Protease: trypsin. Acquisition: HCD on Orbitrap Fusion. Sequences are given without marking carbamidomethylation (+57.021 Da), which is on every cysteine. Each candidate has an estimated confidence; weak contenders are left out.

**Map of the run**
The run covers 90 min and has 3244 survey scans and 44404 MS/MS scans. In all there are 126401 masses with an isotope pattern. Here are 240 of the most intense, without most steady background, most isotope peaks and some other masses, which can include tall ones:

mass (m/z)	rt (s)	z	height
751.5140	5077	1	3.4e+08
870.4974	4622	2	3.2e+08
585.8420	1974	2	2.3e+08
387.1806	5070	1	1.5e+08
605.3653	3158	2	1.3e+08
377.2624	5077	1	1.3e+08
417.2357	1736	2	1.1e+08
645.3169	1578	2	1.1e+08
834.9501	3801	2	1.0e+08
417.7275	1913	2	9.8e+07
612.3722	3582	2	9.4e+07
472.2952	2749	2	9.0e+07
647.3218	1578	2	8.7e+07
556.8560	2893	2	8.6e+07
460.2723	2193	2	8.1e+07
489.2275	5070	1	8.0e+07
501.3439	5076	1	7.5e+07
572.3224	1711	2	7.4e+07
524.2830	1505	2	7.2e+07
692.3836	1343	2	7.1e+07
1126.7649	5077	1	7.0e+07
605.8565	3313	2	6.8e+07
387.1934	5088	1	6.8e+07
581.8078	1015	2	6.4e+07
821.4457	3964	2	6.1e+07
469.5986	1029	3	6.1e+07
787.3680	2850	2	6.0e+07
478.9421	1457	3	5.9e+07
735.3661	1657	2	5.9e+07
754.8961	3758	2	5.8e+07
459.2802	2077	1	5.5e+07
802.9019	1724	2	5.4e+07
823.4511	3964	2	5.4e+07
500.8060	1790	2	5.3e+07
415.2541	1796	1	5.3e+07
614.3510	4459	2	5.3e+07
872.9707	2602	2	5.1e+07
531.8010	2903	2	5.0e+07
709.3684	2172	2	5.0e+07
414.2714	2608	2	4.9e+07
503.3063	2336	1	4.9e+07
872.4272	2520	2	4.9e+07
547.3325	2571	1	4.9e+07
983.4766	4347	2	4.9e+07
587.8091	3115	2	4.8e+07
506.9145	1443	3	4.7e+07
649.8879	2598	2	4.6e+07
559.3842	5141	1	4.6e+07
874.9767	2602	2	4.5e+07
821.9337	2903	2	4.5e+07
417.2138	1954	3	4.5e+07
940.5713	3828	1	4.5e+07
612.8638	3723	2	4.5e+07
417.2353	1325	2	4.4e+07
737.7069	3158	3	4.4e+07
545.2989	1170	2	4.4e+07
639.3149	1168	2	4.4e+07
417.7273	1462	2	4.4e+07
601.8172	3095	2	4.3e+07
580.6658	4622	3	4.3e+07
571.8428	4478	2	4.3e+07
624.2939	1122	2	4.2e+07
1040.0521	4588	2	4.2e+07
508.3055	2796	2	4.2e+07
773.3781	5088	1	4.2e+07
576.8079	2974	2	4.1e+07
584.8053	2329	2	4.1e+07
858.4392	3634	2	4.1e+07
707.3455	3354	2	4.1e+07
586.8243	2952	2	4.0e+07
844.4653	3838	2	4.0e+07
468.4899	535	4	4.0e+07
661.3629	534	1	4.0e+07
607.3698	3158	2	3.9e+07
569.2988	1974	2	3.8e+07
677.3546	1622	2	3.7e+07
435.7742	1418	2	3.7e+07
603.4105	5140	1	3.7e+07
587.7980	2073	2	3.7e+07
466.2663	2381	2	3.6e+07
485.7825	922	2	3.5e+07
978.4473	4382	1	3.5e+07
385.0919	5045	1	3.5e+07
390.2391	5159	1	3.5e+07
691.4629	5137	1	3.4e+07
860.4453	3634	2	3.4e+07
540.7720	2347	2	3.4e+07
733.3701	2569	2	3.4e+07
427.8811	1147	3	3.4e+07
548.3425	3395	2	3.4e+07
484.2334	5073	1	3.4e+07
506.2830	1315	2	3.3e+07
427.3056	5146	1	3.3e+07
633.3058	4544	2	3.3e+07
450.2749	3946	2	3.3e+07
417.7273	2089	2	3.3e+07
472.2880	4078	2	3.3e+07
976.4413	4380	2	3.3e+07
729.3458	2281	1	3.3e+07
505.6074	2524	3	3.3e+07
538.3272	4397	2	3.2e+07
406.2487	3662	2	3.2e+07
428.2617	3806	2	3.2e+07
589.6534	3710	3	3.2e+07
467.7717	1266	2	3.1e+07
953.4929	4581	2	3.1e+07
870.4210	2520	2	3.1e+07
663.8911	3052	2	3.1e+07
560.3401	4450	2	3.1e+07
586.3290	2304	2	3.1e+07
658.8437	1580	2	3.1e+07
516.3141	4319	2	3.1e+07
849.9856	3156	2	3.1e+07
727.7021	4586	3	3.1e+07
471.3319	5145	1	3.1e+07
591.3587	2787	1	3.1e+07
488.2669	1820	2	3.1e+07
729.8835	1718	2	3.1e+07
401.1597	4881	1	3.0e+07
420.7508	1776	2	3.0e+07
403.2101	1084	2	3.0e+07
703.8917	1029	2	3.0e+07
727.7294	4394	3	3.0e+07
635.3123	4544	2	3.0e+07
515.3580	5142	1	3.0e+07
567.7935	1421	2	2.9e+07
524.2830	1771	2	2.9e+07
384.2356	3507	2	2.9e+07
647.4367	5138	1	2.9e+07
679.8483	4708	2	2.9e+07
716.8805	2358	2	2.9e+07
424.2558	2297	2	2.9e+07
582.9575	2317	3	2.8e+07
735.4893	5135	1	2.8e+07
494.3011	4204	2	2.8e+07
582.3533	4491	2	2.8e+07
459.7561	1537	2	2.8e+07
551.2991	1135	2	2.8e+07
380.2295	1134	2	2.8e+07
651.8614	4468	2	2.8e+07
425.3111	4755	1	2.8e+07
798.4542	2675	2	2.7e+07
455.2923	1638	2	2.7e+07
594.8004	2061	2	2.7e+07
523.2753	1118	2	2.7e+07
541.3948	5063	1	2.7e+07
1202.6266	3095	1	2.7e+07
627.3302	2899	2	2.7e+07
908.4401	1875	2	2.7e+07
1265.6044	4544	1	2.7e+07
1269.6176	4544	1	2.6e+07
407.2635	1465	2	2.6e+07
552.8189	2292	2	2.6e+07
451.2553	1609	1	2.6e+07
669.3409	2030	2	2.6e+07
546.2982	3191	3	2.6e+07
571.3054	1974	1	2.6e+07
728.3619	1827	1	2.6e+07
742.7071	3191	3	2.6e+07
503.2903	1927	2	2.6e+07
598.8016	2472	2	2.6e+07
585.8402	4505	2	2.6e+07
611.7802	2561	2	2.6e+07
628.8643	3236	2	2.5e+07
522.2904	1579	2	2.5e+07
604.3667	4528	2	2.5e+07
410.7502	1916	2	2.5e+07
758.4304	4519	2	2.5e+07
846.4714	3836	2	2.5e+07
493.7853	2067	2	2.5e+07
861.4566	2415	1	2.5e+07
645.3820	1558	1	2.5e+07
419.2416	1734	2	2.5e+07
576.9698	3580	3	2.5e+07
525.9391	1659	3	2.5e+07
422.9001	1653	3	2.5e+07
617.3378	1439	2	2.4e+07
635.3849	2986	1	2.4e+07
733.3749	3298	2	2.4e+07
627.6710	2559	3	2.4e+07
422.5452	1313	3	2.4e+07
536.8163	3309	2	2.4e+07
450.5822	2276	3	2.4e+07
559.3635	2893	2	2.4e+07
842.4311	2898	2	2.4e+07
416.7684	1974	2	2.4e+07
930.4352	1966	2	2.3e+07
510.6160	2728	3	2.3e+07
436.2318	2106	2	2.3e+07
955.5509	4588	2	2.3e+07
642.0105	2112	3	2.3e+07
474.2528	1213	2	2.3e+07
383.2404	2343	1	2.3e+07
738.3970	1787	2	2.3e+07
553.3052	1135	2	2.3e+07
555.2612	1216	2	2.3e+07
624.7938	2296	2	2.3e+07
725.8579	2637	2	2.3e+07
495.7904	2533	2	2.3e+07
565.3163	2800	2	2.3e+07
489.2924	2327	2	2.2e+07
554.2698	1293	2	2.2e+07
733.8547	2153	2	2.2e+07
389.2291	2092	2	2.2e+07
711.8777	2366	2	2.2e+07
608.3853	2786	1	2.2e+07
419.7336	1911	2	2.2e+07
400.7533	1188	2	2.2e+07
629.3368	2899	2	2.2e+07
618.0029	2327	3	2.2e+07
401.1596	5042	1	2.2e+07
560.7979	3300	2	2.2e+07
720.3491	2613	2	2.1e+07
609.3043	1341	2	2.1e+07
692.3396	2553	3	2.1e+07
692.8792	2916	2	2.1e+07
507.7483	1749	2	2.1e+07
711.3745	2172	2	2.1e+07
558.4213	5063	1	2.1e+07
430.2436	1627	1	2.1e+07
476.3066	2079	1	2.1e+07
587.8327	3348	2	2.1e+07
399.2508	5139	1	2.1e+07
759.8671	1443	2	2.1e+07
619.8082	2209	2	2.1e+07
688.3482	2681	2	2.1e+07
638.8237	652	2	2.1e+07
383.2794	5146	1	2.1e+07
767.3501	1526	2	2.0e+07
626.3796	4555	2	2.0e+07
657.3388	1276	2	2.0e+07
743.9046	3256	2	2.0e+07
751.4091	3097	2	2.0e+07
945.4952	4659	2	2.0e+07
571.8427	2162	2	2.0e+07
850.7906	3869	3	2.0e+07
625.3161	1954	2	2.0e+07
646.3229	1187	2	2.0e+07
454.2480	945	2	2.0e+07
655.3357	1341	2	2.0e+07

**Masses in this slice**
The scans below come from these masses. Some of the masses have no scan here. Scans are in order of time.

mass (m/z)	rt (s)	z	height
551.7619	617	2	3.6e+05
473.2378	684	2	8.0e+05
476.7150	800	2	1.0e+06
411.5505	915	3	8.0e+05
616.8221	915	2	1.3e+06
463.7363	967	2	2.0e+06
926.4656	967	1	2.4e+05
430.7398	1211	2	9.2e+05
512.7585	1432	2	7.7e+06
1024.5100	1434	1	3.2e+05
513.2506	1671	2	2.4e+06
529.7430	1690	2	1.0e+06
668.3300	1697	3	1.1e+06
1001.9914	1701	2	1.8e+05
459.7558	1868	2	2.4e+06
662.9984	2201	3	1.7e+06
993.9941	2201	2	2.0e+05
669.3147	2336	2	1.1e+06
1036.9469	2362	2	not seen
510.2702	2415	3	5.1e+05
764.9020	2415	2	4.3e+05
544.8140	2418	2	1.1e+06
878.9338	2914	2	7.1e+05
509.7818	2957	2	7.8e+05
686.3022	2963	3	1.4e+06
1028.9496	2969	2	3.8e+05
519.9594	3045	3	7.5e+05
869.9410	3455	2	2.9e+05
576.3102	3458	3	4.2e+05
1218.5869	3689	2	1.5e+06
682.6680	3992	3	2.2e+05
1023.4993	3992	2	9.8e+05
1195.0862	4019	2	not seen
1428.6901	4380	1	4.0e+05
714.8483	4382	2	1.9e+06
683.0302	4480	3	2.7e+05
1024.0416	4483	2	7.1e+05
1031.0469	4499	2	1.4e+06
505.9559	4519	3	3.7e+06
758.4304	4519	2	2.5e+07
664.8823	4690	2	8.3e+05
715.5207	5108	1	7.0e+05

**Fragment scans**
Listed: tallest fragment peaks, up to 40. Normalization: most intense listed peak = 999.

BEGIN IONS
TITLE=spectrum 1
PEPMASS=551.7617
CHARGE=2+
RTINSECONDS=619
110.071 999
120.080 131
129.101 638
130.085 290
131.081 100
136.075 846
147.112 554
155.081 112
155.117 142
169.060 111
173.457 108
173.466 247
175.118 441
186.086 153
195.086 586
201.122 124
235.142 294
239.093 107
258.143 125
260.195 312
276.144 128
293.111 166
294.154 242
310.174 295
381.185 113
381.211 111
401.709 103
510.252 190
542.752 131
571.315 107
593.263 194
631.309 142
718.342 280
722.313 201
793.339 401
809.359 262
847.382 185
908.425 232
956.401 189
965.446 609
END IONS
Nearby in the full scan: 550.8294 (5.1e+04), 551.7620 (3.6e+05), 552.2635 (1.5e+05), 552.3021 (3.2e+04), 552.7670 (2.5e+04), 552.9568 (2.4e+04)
Best hit: HGVSPDEAYK [almost certain, 99%]
Peak identities: 110.071: imm. H, 129.101: y1-H2O, 130.085: y1-NH3, 136.075: imm. Y, 147.112: y1, 195.086: b2, 276.144: b3-H2O, 294.154: b3, 310.174: y2, 381.185: b4, 381.211: y3, 510.252: y4, 542.752: parent-H2O^2, 593.263: b6, 722.313: b7, 793.339: b8, 809.359: y7, 908.425: y8, 956.401: b9, 965.446: y9

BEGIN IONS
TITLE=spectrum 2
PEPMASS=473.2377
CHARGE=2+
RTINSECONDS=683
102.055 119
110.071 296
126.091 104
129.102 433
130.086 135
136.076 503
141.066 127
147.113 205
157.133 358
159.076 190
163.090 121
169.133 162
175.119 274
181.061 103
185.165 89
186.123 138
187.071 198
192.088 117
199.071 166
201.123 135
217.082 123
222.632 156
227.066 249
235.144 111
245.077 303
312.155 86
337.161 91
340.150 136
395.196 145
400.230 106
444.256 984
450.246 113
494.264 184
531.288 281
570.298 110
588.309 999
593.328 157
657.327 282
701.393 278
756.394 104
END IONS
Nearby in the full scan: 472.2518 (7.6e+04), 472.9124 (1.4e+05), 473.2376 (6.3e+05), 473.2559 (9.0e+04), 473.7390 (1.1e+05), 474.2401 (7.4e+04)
Best hit: GEVYVM[+15.9949]TK with an M+3 precursor [almost certain, 99%]
Peak identities: 102.055: imm. E, 129.102: y1-H2O, 130.086: y1-NH3, 136.076: imm. Y, 147.113: y1, 159.076: a2, 187.071: b2, 395.196: y3, 494.264: y4, 593.328: y5-CH4SO, 657.327: y5, 756.394: y6

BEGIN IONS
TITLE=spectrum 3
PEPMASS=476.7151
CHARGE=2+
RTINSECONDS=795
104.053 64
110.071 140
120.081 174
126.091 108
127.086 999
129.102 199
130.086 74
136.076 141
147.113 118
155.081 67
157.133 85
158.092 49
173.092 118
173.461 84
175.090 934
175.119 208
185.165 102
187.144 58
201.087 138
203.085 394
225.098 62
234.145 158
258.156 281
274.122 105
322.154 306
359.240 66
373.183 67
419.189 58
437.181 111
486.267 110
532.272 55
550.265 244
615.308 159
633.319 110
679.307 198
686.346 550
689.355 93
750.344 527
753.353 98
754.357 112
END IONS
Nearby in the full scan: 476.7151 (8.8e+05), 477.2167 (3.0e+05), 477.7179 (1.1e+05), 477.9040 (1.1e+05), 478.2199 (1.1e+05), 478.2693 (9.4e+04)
Best hit: AMAEIDM[+15.9949]R [almost certain, 99%]
Peak identities: 104.053: imm. M, 158.092: y1-NH3, 173.092: AE-CO internal, 175.090: a2, 175.119: y1, 201.087: AE internal, 203.085: b2, 258.156: y2-CH4SO, 274.122: b3, 322.154: y2, 373.183: y3-CH4SO, 437.181: y3, 486.267: y4-CH4SO, 550.265: y4, 615.308: y5-CH4SO, 679.307: y5, 686.346: y6-CH4SO, 750.344: y6

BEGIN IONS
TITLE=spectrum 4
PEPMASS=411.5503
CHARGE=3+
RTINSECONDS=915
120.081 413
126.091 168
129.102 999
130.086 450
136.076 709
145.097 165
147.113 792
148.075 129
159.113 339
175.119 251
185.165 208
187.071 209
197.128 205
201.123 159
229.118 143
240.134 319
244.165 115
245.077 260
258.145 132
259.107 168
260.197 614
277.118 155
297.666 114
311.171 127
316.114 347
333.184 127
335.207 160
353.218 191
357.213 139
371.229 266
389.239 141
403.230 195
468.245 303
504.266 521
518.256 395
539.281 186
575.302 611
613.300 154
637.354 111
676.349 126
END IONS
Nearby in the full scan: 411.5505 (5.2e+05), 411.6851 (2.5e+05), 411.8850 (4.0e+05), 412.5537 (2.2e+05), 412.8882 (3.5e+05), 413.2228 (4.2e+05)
Best hit: EKLDATADEIK [almost certain, 99%]
Peak identities: 129.102: y1-H2O, 130.086: y1-NH3, 147.113: y1, 187.071: DA internal, 201.123: LD-CO internal, 229.118: LD internal, 240.134: b2-H2O, 245.077: DE internal, 258.145: b2, 260.197: y2, 316.114: ADE internal, 353.218: b3-H2O, 357.213: KLD internal, 371.229: b3, 389.239: y3, 468.245: b4-H2O, 504.266: y4, 539.281: b5-H2O, 575.302: y5, 676.349: y6

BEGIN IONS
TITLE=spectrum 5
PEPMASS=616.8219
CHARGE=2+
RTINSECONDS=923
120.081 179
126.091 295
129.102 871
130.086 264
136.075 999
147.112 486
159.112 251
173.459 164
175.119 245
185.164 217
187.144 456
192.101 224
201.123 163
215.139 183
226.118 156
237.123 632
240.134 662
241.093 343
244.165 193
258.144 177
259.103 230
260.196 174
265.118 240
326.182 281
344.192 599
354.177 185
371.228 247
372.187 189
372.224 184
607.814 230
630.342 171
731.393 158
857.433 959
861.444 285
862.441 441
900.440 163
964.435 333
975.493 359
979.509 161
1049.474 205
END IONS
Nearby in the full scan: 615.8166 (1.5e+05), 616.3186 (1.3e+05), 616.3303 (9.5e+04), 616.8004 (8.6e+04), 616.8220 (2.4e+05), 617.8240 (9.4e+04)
The same neutral mass as scan 4, in a different charge state and at about the same time. Recurring here: that scan's b2, b3, y1 and y2.
Best hit: EKLDATADEIK [highly likely, 90%]
Peak identities: 129.102: y1-H2O, 130.086: y1-NH3, 147.112: y1, 240.134: b2-H2O, 258.144: b2, 260.196: y2, 371.228: b3, 607.814: parent-H2O^2, 975.493: y9

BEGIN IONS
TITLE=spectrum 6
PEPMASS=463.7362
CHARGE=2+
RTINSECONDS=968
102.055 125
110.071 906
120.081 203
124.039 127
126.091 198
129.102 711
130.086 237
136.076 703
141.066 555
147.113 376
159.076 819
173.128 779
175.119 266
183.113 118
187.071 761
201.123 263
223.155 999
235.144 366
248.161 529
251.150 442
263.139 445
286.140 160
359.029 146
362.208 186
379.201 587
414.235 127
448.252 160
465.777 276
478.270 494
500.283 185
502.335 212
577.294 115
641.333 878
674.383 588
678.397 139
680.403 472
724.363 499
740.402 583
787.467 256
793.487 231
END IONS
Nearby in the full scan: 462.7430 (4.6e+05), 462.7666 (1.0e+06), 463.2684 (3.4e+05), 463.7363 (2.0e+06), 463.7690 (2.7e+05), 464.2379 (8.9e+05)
Best hit: GEVYVMTK [almost certain, 99%]
Peak identities: 102.055: imm. E, 129.102: y1-H2O, 130.086: y1-NH3, 136.076: imm. Y, 147.113: y1, 159.076: a2, 187.071: b2, 248.161: y2, 286.140: b3, 362.208: VYV internal, 379.201: y3, 478.270: y4, 641.333: y5, 740.402: y6

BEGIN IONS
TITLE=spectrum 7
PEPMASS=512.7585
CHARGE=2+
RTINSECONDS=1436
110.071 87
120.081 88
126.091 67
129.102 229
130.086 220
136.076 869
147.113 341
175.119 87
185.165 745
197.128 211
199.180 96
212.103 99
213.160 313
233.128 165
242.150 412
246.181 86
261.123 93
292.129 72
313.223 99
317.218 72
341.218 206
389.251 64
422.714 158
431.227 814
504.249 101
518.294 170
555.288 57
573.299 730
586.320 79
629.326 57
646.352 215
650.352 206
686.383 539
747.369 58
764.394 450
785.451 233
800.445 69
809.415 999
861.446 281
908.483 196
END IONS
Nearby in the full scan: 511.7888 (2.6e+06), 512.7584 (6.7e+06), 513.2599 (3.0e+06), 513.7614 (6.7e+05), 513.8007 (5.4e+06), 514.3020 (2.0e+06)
Best hit: YPNGFEAVK [almost certain, 99%]
Peak identities: 120.081: imm. F, 129.102: y1-H2O, 130.086: y1-NH3, 136.076: imm. Y, 147.113: y1, 233.128: a2, 246.181: y2, 261.123: b2, 317.218: y3, 422.714: y8-NH3^2, 431.227: y8^2, 504.249: parent-NH3^2, 650.352: y6, 747.369: y7-NH3, 764.394: y7, 861.446: y8

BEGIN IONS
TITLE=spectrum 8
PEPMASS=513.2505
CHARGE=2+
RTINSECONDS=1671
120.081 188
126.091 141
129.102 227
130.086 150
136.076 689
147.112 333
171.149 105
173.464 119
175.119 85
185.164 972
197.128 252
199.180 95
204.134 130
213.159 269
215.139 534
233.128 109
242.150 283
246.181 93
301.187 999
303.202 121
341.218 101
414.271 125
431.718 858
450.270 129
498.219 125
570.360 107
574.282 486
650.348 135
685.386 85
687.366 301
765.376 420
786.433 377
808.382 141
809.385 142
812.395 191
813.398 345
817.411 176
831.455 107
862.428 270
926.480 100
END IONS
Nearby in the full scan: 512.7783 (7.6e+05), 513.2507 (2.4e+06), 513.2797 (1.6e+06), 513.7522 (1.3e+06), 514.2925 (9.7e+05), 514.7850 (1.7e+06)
Relative to scan 7, the neutral mass is about 0.98 Da heavier. Recurring here: that scan's y1, y2 and y6. Moved by the same mass, divided by the ion's charge: scan 7's y7 to 765.376, y8 to 862.428, y8^2 to 431.718.
Best hit: YPN[+0.9840]GFEAVK [almost certain, 99%]
Peak identities: 120.081: imm. F, 129.102: y1-H2O, 130.086: y1-NH3, 136.076: imm. Y, 147.112: y1, 233.128: a2, 246.181: y2, 431.718: y8^2, 650.348: y6, 765.376: y7, 862.428: y8

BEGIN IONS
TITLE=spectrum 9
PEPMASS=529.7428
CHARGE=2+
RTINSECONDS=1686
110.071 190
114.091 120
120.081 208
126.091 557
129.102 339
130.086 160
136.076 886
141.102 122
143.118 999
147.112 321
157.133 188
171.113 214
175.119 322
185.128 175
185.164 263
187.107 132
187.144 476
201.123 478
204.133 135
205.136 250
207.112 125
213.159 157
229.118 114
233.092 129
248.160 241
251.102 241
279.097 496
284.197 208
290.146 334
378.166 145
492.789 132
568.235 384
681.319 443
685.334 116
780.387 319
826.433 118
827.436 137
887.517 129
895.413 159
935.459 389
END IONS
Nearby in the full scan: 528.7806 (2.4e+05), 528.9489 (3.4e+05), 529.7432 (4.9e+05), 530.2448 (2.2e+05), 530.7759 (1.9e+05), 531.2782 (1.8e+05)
Best hit: YDVLYDDR [almost certain, 99%]
Peak identities: 136.076: imm. Y, 175.119: y1, 251.102: a2, 279.097: b2, 290.146: y2, 378.166: b3, 568.235: y4, 681.319: y5, 780.387: y6, 895.413: y7

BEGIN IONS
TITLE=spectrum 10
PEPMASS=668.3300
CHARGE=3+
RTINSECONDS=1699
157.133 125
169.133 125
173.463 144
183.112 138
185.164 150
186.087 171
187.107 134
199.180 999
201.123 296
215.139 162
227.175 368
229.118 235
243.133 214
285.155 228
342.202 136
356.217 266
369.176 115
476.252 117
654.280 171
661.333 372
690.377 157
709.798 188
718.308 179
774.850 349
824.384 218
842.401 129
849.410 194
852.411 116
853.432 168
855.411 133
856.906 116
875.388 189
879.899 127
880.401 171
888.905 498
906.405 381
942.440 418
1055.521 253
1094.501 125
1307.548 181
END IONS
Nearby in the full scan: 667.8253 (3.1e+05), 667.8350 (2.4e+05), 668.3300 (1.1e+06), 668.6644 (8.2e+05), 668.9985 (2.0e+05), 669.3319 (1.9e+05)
Best hit: LIEVIQGENTPDEM[+15.9949]RDK [highly likely, 90%]
Peak identities: 186.087: QG internal, 199.180: a2, 201.123: EV-CO internal, 215.139: IE-CO internal, 227.175: b2, 229.118: EV internal, 243.133: IE internal, 342.202: IEV internal, 356.217: b3, 654.280: y11^2, 709.798: y12-NH3^2, 718.308: y12^2, 774.850: y13^2, 824.384: y14^2, 842.401: y7-CH4SO, 856.906: y15-CH4SO^2, 879.899: y15-H2O^2, 880.401: y15-NH3^2, 888.905: y15^2, 906.405: y7, 1307.548: y11

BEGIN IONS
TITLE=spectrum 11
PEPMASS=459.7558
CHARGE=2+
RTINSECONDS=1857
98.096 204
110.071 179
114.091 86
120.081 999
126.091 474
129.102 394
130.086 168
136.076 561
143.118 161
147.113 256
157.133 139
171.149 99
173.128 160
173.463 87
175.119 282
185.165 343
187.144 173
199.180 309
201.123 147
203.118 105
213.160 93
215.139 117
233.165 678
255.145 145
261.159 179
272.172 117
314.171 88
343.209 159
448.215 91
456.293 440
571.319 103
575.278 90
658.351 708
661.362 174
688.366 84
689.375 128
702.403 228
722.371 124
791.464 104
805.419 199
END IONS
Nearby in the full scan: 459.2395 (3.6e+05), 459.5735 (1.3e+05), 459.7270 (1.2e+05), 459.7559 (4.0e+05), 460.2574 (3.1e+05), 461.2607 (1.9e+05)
Best hit: LFSDIAPR [almost certain, 99%]
Peak identities: 120.081: imm. F, 175.119: y1, 233.165: a2, 255.145: y2-NH3, 261.159: b2, 272.172: y2, 343.209: y3, 456.293: y4, 571.319: y5, 658.351: y6, 805.419: y7

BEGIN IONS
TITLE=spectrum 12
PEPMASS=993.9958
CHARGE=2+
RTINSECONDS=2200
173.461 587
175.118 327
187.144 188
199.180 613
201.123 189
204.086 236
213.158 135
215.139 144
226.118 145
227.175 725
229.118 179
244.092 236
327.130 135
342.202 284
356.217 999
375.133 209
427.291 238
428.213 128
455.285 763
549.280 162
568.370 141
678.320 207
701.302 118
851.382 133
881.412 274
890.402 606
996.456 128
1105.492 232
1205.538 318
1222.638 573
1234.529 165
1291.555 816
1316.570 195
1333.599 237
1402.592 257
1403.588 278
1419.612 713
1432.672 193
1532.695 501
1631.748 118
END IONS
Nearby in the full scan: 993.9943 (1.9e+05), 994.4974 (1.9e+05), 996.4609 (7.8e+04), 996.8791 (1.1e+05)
Relative to scan 10, this peptide measures about 15.99 Da lighter. The peaks in common include that scan's b2 and b3. Shifted by that mass: scan 10's y7 to 890.402, y11 to 1291.555.
Best hit: LIEVIQGENTPDEMRDK [almost certain, 99%]
Peak identities: 199.180: a2, 201.123: EV-CO internal, 213.158: VI internal, 227.175: b2, 229.118: EV internal, 244.092: EN internal, 342.202: IEV internal, 356.217: b3, 427.291: a4, 428.213: IQGE internal, 455.285: b4, 549.280: y4, 568.370: b5, 678.320: y5, 701.302: y12-H2O^2, 890.402: y7, 1105.492: y9, 1234.529: y10, 1291.555: y11, 1402.592: y12-NH3, 1403.588: y12-NH3 isotope, 1419.612: y12, 1532.695: y13

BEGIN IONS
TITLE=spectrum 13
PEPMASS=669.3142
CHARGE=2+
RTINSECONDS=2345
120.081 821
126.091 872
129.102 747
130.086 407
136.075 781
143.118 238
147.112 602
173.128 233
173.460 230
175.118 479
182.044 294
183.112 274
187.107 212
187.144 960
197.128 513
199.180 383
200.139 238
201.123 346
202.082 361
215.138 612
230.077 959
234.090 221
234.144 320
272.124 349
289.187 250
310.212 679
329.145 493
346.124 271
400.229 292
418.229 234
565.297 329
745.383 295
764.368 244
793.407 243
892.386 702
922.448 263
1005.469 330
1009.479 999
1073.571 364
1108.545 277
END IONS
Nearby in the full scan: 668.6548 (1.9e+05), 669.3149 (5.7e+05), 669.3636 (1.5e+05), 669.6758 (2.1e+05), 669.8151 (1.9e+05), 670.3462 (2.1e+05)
Best hit: NDVSEEVFEAAK [almost certain, 99%]
Peak identities: 120.081: imm. F, 129.102: y1-H2O, 130.086: y1-NH3, 147.112: y1, 200.139: y2-H2O, 201.123: y2-NH3, 202.082: a2, 230.077: b2, 272.124: EAA internal, 289.187: y3, 329.145: b3, 346.124: SEE internal, 418.229: y4, 565.297: y5, 793.407: y7, 922.448: y8, 1009.479: y9, 1108.545: y10

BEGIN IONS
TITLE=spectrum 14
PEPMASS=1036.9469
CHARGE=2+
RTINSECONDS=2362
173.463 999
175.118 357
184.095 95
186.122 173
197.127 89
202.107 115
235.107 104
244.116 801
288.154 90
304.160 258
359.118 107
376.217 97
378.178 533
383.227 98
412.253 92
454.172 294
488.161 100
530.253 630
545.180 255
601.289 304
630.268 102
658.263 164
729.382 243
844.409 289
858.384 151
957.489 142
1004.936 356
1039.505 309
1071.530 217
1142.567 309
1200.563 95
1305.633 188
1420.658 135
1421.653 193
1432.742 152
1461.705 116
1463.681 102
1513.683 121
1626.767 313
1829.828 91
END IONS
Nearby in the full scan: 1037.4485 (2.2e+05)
Best hit: GDADFM[+15.9949]DYANIDKAPEER [almost certain, 99%]
Peak identities: 175.118: y1, 304.160: y2, 359.118: b4, 530.253: y4, 601.289: y5, 729.382: y6, 844.409: y7, 957.489: y8, 1004.936: parent-CH4SO^2, 1071.530: y9, 1142.567: y10, 1305.633: y11, 1420.658: y12, 1421.653: y12 isotope

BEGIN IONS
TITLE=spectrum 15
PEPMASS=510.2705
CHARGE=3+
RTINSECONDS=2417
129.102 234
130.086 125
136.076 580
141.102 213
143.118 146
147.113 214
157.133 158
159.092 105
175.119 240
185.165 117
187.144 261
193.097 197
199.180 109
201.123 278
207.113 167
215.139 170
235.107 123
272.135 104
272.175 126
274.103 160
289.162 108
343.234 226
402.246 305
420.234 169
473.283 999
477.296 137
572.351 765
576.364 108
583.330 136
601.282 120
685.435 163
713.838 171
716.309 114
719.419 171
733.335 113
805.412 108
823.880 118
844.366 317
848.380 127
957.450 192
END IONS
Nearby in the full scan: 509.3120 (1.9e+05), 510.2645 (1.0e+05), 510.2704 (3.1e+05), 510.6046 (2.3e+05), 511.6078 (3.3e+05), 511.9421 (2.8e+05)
Best hit: KDDIEDQLVAINR [almost certain, 99%]
Peak identities: 175.119: y1, 272.135: y2-NH3, 289.162: y2, 402.246: y3, 473.283: y4, 572.351: y5, 601.282: b5, 685.435: y6, 716.309: b6, 844.366: b7, 957.450: b8

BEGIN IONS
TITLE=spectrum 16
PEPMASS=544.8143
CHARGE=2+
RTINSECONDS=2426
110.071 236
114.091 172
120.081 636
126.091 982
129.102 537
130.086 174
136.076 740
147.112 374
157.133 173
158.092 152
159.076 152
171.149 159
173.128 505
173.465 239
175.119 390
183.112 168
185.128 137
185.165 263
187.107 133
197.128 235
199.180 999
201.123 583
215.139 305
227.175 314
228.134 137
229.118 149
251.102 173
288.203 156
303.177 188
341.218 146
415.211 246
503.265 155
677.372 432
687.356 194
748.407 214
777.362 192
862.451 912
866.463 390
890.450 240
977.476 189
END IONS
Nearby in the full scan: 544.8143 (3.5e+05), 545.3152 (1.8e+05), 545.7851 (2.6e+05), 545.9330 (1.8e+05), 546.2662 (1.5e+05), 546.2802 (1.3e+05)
Best hit: LINAGANIFR [highly likely, 90%]
Peak identities: 120.081: imm. F, 158.092: y1-NH3, 175.119: y1, 199.180: a2, 227.175: b2, 341.218: b3, 677.372: y6, 748.407: y7, 862.451: y8

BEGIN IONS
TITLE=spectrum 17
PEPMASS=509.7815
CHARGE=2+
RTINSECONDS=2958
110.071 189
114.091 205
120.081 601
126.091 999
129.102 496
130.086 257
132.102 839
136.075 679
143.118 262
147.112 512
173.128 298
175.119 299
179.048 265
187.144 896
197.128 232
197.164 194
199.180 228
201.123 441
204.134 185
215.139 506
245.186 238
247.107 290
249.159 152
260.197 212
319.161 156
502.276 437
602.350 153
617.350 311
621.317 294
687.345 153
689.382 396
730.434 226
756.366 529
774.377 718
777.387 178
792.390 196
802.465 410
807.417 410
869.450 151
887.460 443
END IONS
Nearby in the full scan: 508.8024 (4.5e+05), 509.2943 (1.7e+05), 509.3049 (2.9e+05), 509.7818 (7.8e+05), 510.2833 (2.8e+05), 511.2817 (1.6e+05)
Best hit: KGPFADASLL [more likely than not, 65%] / KGPFADASIL [less likely, 10%] / something unlisted [less likely, 25%]
Peak identities (top candidate): 114.091: y1-H2O, 120.081: imm. F, 132.102: y1, 245.186: y2, 687.345: b7, 756.366: b8-H2O, 774.377: b8, 869.450: b9-H2O, 887.460: b9

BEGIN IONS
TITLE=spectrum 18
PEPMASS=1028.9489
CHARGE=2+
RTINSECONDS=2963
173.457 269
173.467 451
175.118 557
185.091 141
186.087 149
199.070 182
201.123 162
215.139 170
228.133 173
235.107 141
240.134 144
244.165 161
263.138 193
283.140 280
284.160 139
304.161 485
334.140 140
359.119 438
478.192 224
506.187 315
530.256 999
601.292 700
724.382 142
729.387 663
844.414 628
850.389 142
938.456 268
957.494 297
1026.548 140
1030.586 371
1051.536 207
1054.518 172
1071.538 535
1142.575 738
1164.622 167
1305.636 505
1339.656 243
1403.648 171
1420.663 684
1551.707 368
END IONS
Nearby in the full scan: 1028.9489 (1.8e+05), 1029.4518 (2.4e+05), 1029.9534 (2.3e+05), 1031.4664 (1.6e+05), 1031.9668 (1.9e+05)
Relative to scan 14, this peptide measures about 16.00 Da lighter. Shared peaks include scan 14's y5, y6, y7, y8, y9, y10, y11 and y12.
Best hit: GDADFMDYANIDKAPEER [almost certain, 99%]
Peak identities: 175.118: y1, 186.087: AN internal, 228.133: NI internal, 235.107: YA internal, 304.161: y2, 334.140: ADF internal, 359.119: b4, 478.192: a5, 506.187: b5, 530.256: y4, 601.292: y5, 729.387: y6, 844.414: y7, 957.494: y8, 1054.518: y9-NH3, 1071.538: y9, 1142.575: y10, 1305.636: y11, 1403.648: y12-NH3, 1420.663: y12, 1551.707: y13

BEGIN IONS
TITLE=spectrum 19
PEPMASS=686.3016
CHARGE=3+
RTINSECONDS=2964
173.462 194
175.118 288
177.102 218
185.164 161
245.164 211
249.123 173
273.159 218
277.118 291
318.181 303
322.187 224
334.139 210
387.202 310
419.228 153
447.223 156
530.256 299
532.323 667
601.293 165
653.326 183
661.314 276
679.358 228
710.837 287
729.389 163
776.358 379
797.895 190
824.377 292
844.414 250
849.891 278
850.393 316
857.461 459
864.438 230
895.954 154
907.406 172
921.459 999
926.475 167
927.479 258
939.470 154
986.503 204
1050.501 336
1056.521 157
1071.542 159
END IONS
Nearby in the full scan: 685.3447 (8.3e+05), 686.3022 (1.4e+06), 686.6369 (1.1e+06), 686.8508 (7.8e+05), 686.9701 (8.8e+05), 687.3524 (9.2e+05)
The same neutral mass as scan 18, at another charge and at about the same time. Recurring here: that scan's y1, y4, y5, y6, y7 and y9.
Best hit: GDADFMDYANIDKAPEER [almost certain, 99%]
Peak identities: 175.118: y1, 334.139: ADF internal, 530.256: y4, 601.293: y5, 653.326: y11^2, 710.837: y12^2, 729.389: y6, 776.358: y13^2, 844.414: y7, 849.891: y14^2, 850.393: y14^2 isotope, 907.406: y15^2, 1071.542: y9

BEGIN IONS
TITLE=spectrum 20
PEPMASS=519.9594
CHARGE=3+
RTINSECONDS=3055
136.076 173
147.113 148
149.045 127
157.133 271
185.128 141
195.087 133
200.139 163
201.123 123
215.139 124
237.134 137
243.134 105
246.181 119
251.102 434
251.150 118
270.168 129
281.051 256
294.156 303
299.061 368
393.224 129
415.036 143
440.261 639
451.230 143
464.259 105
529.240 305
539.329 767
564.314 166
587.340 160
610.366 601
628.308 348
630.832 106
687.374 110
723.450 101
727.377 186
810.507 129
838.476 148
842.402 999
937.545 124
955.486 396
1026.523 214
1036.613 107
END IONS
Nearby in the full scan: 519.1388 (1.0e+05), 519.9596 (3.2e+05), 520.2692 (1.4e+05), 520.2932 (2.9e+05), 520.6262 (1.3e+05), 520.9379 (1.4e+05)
Best hit: ALLEADADFRPVLK [about even, 60%] / something unlisted [about even, 40%]
Peak identities: 147.113: y1, 157.133: a2, 185.128: b2, 630.832: y11^2, 687.374: y12^2

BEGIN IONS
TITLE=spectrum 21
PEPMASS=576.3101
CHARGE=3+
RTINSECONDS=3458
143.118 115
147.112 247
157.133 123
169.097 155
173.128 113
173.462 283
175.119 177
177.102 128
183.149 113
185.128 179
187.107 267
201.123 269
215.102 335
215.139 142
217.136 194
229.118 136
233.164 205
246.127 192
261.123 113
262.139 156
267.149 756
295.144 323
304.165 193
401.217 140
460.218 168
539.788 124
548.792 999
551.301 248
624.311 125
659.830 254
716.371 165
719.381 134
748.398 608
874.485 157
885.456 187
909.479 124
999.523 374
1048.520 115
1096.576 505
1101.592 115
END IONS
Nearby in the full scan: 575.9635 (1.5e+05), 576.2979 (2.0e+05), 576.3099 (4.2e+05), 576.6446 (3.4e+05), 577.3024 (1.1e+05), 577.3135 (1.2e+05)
Best hit: VDVGFLPPDGYVLAHK [highly likely, 90%]
Peak identities: 147.112: y1, 157.133: LA-CO internal, 185.128: LA internal, 187.107: a2, 215.102: b2, 304.165: VGF internal, 539.788: y10-H2O^2, 548.792: y10^2, 748.398: y14-NH3^2, 999.523: y9, 1096.576: y10

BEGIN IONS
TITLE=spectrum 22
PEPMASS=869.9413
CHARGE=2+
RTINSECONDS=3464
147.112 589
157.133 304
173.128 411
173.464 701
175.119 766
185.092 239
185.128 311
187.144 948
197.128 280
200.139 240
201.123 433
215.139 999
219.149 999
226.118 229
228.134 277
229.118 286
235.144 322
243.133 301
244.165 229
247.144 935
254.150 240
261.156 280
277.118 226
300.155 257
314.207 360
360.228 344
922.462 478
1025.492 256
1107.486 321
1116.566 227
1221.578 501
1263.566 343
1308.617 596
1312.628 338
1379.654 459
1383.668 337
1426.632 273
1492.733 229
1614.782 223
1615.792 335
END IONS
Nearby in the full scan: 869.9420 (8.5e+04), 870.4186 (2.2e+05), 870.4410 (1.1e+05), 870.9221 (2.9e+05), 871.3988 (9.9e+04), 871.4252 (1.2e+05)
Best hit: FVIASGNQYENILDR [highly likely, 90%]
Peak identities: 175.119: y1, 219.149: a2, 247.144: b2, 360.228: b3, 922.462: y7, 1221.578: y10, 1308.617: y11, 1379.654: y12, 1492.733: y13

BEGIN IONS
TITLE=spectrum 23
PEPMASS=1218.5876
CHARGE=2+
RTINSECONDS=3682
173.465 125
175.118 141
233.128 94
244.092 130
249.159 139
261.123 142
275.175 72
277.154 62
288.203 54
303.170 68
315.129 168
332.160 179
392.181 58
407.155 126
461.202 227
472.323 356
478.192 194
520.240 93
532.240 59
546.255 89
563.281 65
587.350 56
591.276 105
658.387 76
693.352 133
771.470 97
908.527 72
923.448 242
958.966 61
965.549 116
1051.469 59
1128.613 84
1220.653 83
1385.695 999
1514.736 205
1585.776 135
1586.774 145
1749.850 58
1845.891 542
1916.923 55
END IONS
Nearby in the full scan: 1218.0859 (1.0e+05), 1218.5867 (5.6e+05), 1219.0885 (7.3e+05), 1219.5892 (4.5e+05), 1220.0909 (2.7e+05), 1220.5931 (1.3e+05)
Best hit: none found

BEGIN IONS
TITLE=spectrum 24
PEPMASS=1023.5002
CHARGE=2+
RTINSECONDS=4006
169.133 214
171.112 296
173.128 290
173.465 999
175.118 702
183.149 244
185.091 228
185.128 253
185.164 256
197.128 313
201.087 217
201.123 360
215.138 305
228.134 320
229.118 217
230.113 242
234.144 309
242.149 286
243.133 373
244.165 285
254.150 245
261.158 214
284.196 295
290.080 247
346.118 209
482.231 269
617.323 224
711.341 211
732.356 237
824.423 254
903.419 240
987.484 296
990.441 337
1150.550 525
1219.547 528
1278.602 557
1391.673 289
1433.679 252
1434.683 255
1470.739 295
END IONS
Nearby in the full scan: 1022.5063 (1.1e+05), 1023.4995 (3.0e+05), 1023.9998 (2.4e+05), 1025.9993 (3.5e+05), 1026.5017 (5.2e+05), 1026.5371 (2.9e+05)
Best hit: AGLPSDNLQYYLTQGYSR [almost certain, 99%]
Peak identities: 175.118: y1, 242.149: b3, 482.231: y4, 711.341: y6, 824.423: y7, 987.484: y8, 1150.550: y9, 1278.602: y10

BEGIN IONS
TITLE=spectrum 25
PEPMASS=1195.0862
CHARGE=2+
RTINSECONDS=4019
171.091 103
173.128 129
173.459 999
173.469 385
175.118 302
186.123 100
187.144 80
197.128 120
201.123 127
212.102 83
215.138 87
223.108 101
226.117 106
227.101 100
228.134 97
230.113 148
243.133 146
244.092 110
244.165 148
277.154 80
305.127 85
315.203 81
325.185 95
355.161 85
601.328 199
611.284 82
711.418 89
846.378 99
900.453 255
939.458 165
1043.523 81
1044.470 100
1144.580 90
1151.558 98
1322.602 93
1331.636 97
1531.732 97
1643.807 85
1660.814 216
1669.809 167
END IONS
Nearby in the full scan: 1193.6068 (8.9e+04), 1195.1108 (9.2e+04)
Best hit: no confident match

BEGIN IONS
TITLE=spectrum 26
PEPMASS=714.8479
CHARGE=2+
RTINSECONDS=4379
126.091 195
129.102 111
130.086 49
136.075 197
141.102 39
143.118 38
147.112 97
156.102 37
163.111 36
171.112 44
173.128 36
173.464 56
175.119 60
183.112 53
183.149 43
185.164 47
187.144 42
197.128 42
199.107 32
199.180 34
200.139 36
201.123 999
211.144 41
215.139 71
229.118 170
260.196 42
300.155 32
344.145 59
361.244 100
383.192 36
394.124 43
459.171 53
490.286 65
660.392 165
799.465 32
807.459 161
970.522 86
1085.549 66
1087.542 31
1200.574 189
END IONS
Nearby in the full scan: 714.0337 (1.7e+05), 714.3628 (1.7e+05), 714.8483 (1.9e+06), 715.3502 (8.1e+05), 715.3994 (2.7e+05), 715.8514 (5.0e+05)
Best hit: DIDDYFGLETLK [almost certain, 99%]
Peak identities: 129.102: y1-H2O, 130.086: y1-NH3, 136.075: imm. Y, 143.118: GL-CO internal, 147.112: y1, 171.112: GL internal, 187.144: TL-CO internal, 197.128: TL-H2O internal, 201.123: a2, 215.139: TL internal, 229.118: b2, 260.196: y2, 300.155: GLE internal, 344.145: b3, 361.244: y3, 394.124: DDY internal, 459.171: b4, 490.286: y4, 660.392: y6, 807.459: y7, 970.522: y8, 1085.549: y9, 1200.574: y10

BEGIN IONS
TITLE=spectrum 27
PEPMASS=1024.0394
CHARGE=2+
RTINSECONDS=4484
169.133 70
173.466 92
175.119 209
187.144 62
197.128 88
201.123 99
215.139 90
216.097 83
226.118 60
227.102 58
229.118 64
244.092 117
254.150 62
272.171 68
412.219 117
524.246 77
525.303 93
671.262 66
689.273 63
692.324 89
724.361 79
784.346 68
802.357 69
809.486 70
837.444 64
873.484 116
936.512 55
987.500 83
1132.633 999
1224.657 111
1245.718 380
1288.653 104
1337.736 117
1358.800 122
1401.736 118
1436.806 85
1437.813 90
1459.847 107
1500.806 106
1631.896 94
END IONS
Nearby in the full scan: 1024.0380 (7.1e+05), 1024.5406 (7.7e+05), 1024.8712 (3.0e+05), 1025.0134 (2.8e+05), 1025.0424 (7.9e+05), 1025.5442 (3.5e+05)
Best hit: TADQGDTIIPVVITVYADR [almost certain, 99%]
Peak identities: 169.133: PV-CO internal, 175.119: y1, 187.144: TI-CO internal, 197.128: PV internal, 201.123: TV internal, 215.139: TI internal, 216.097: DQ-CO internal, 244.092: DQ internal, 524.246: y4, 671.262: b7-H2O, 689.273: b7, 724.361: y6, 784.346: b8-H2O, 802.357: b8, 837.444: y7, 936.512: y8, 1132.633: y10, 1245.718: y11, 1358.800: y12, 1459.847: y13, 1631.896: y15

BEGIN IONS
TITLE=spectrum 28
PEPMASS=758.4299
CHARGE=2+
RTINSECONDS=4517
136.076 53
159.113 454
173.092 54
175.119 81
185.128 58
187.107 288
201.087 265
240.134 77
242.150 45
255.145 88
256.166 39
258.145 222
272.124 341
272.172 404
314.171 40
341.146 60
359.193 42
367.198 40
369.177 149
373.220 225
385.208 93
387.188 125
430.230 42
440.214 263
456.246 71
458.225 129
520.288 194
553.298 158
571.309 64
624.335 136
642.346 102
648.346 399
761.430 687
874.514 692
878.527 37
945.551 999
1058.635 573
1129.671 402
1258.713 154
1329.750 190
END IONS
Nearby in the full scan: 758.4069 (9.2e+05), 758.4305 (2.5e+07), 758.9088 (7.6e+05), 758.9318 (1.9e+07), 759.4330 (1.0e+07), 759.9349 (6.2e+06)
Best hit: SVAEALAILQFTPR [almost certain, 99%]
Peak identities: 159.113: a2, 173.092: AE-CO internal, 175.119: y1, 185.128: AL internal, 187.107: b2, 201.087: AE internal, 240.134: b3-H2O, 242.150: LQ internal, 255.145: y2-NH3, 256.166: ALA internal, 258.145: b3, 272.124: AEA internal, 272.172: y2, 314.171: EAL internal, 359.193: a4, 369.177: b4-H2O, 373.220: y3, 385.208: AEAL internal, 387.188: b4, 430.230: a5, 440.214: b5-H2O, 458.225: b5, 520.288: y4, 553.298: b6-H2O, 571.309: b6, 624.335: b7-H2O, 642.346: b7, 648.346: y5, 761.430: y6, 874.514: y7, 945.551: y8, 1058.635: y9, 1129.671: y10, 1258.713: y11, 1329.750: y12

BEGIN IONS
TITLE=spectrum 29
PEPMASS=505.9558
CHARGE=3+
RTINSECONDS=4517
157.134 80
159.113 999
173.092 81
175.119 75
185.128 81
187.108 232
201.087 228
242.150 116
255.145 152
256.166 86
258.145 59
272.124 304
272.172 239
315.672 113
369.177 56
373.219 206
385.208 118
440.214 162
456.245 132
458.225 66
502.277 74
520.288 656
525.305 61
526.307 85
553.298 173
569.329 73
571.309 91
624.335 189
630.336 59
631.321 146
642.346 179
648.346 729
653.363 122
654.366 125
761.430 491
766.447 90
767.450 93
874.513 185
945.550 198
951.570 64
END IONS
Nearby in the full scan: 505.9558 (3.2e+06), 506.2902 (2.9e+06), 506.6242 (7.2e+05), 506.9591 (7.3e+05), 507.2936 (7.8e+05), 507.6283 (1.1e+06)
Same neutral mass as scan 28, at another charge and at about the same time. Recurring here: scan 28's y1, y2, y3, y4, y5, y6, y7 and y8.
Best hit: SVAEALAILQFTPR [almost certain, 99%]
Peak identities: 157.134: AL-CO internal, 159.113: a2, 173.092: AE-CO internal, 175.119: y1, 185.128: AL internal, 187.108: b2, 201.087: AE internal, 242.150: LQ internal, 255.145: y2-NH3, 256.166: ALA internal, 258.145: b3, 272.124: AEA internal, 272.172: y2, 315.672: y5-H2O^2, 369.177: b4-H2O, 373.219: y3, 385.208: AEAL internal, 440.214: b5-H2O, 458.225: b5, 502.277: y4-H2O, 520.288: y4, 553.298: b6-H2O, 571.309: b6, 624.335: b7-H2O, 630.336: y5-H2O, 631.321: y5-NH3, 642.346: b7, 648.346: y5, 761.430: y6, 874.513: y7, 945.550: y8

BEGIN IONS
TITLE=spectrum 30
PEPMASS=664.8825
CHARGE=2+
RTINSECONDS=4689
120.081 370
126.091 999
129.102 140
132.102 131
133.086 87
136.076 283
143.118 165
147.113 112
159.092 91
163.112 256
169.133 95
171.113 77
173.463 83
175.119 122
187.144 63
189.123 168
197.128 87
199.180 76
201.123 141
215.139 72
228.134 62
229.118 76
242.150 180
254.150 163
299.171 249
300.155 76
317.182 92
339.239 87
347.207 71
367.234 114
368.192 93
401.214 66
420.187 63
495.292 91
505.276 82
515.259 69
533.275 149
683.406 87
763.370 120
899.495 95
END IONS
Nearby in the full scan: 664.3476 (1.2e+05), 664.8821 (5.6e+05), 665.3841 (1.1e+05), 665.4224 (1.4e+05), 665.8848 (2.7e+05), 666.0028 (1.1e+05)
Best hit: LGGFSAIGPVLQGL [almost certain, 99%]
Peak identities: 120.081: imm. F, 132.102: y1, 143.118: a2, 171.113: b2, 189.123: y2, 228.134: b3, 242.150: AIG internal, 254.150: GPV internal, 299.171: y3-H2O, 300.155: y3-NH3, 317.182: y3, 367.234: IGPV internal, 495.292: PVLQG internal, 505.276: a6, 515.259: b6-H2O, 533.275: b6, 683.406: y7, 899.495: b10

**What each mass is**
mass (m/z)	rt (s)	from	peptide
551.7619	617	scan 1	HGVSPDEAYK
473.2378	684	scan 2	GEVYVM[+15.9949]TK with an M+3 precursor
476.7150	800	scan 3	AMAEIDM[+15.9949]R
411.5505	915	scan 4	EKLDATADEIK
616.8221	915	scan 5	EKLDATADEIK
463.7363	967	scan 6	GEVYVMTK
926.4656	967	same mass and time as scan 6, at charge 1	GEVYVMTK
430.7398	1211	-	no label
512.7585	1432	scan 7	YPNGFEAVK
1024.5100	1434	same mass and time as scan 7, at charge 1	YPNGFEAVK
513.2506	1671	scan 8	YPN[+0.9840]GFEAVK
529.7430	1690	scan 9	YDVLYDDR
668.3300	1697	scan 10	LIEVIQGENTPDEM[+15.9949]RDK
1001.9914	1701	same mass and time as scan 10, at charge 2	LIEVIQGENTPDEM[+15.9949]RDK
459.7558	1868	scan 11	LFSDIAPR
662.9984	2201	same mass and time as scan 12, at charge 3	LIEVIQGENTPDEMRDK
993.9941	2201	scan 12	LIEVIQGENTPDEMRDK
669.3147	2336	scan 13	NDVSEEVFEAAK
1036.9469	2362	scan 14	GDADFM[+15.9949]DYANIDKAPEER
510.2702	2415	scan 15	KDDIEDQLVAINR
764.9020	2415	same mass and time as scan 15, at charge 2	KDDIEDQLVAINR
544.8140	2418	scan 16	LINAGANIFR
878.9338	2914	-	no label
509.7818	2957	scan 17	KGPFADASLL (uncertain)
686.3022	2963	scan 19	GDADFMDYANIDKAPEER
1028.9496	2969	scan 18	GDADFMDYANIDKAPEER
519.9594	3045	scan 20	ALLEADADFRPVLK (uncertain)
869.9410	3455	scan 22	FVIASGNQYENILDR
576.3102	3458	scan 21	VDVGFLPPDGYVLAHK
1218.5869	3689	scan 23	no label
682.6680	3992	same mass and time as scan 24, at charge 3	AGLPSDNLQYYLTQGYSR
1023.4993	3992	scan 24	AGLPSDNLQYYLTQGYSR
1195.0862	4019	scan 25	no label
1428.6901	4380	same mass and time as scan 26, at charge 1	DIDDYFGLETLK
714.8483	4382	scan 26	DIDDYFGLETLK
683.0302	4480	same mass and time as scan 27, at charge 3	TADQGDTIIPVVITVYADR
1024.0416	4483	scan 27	TADQGDTIIPVVITVYADR
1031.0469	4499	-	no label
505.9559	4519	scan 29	SVAEALAILQFTPR
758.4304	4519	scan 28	SVAEALAILQFTPR
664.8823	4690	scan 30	LGGFSAIGPVLQGL
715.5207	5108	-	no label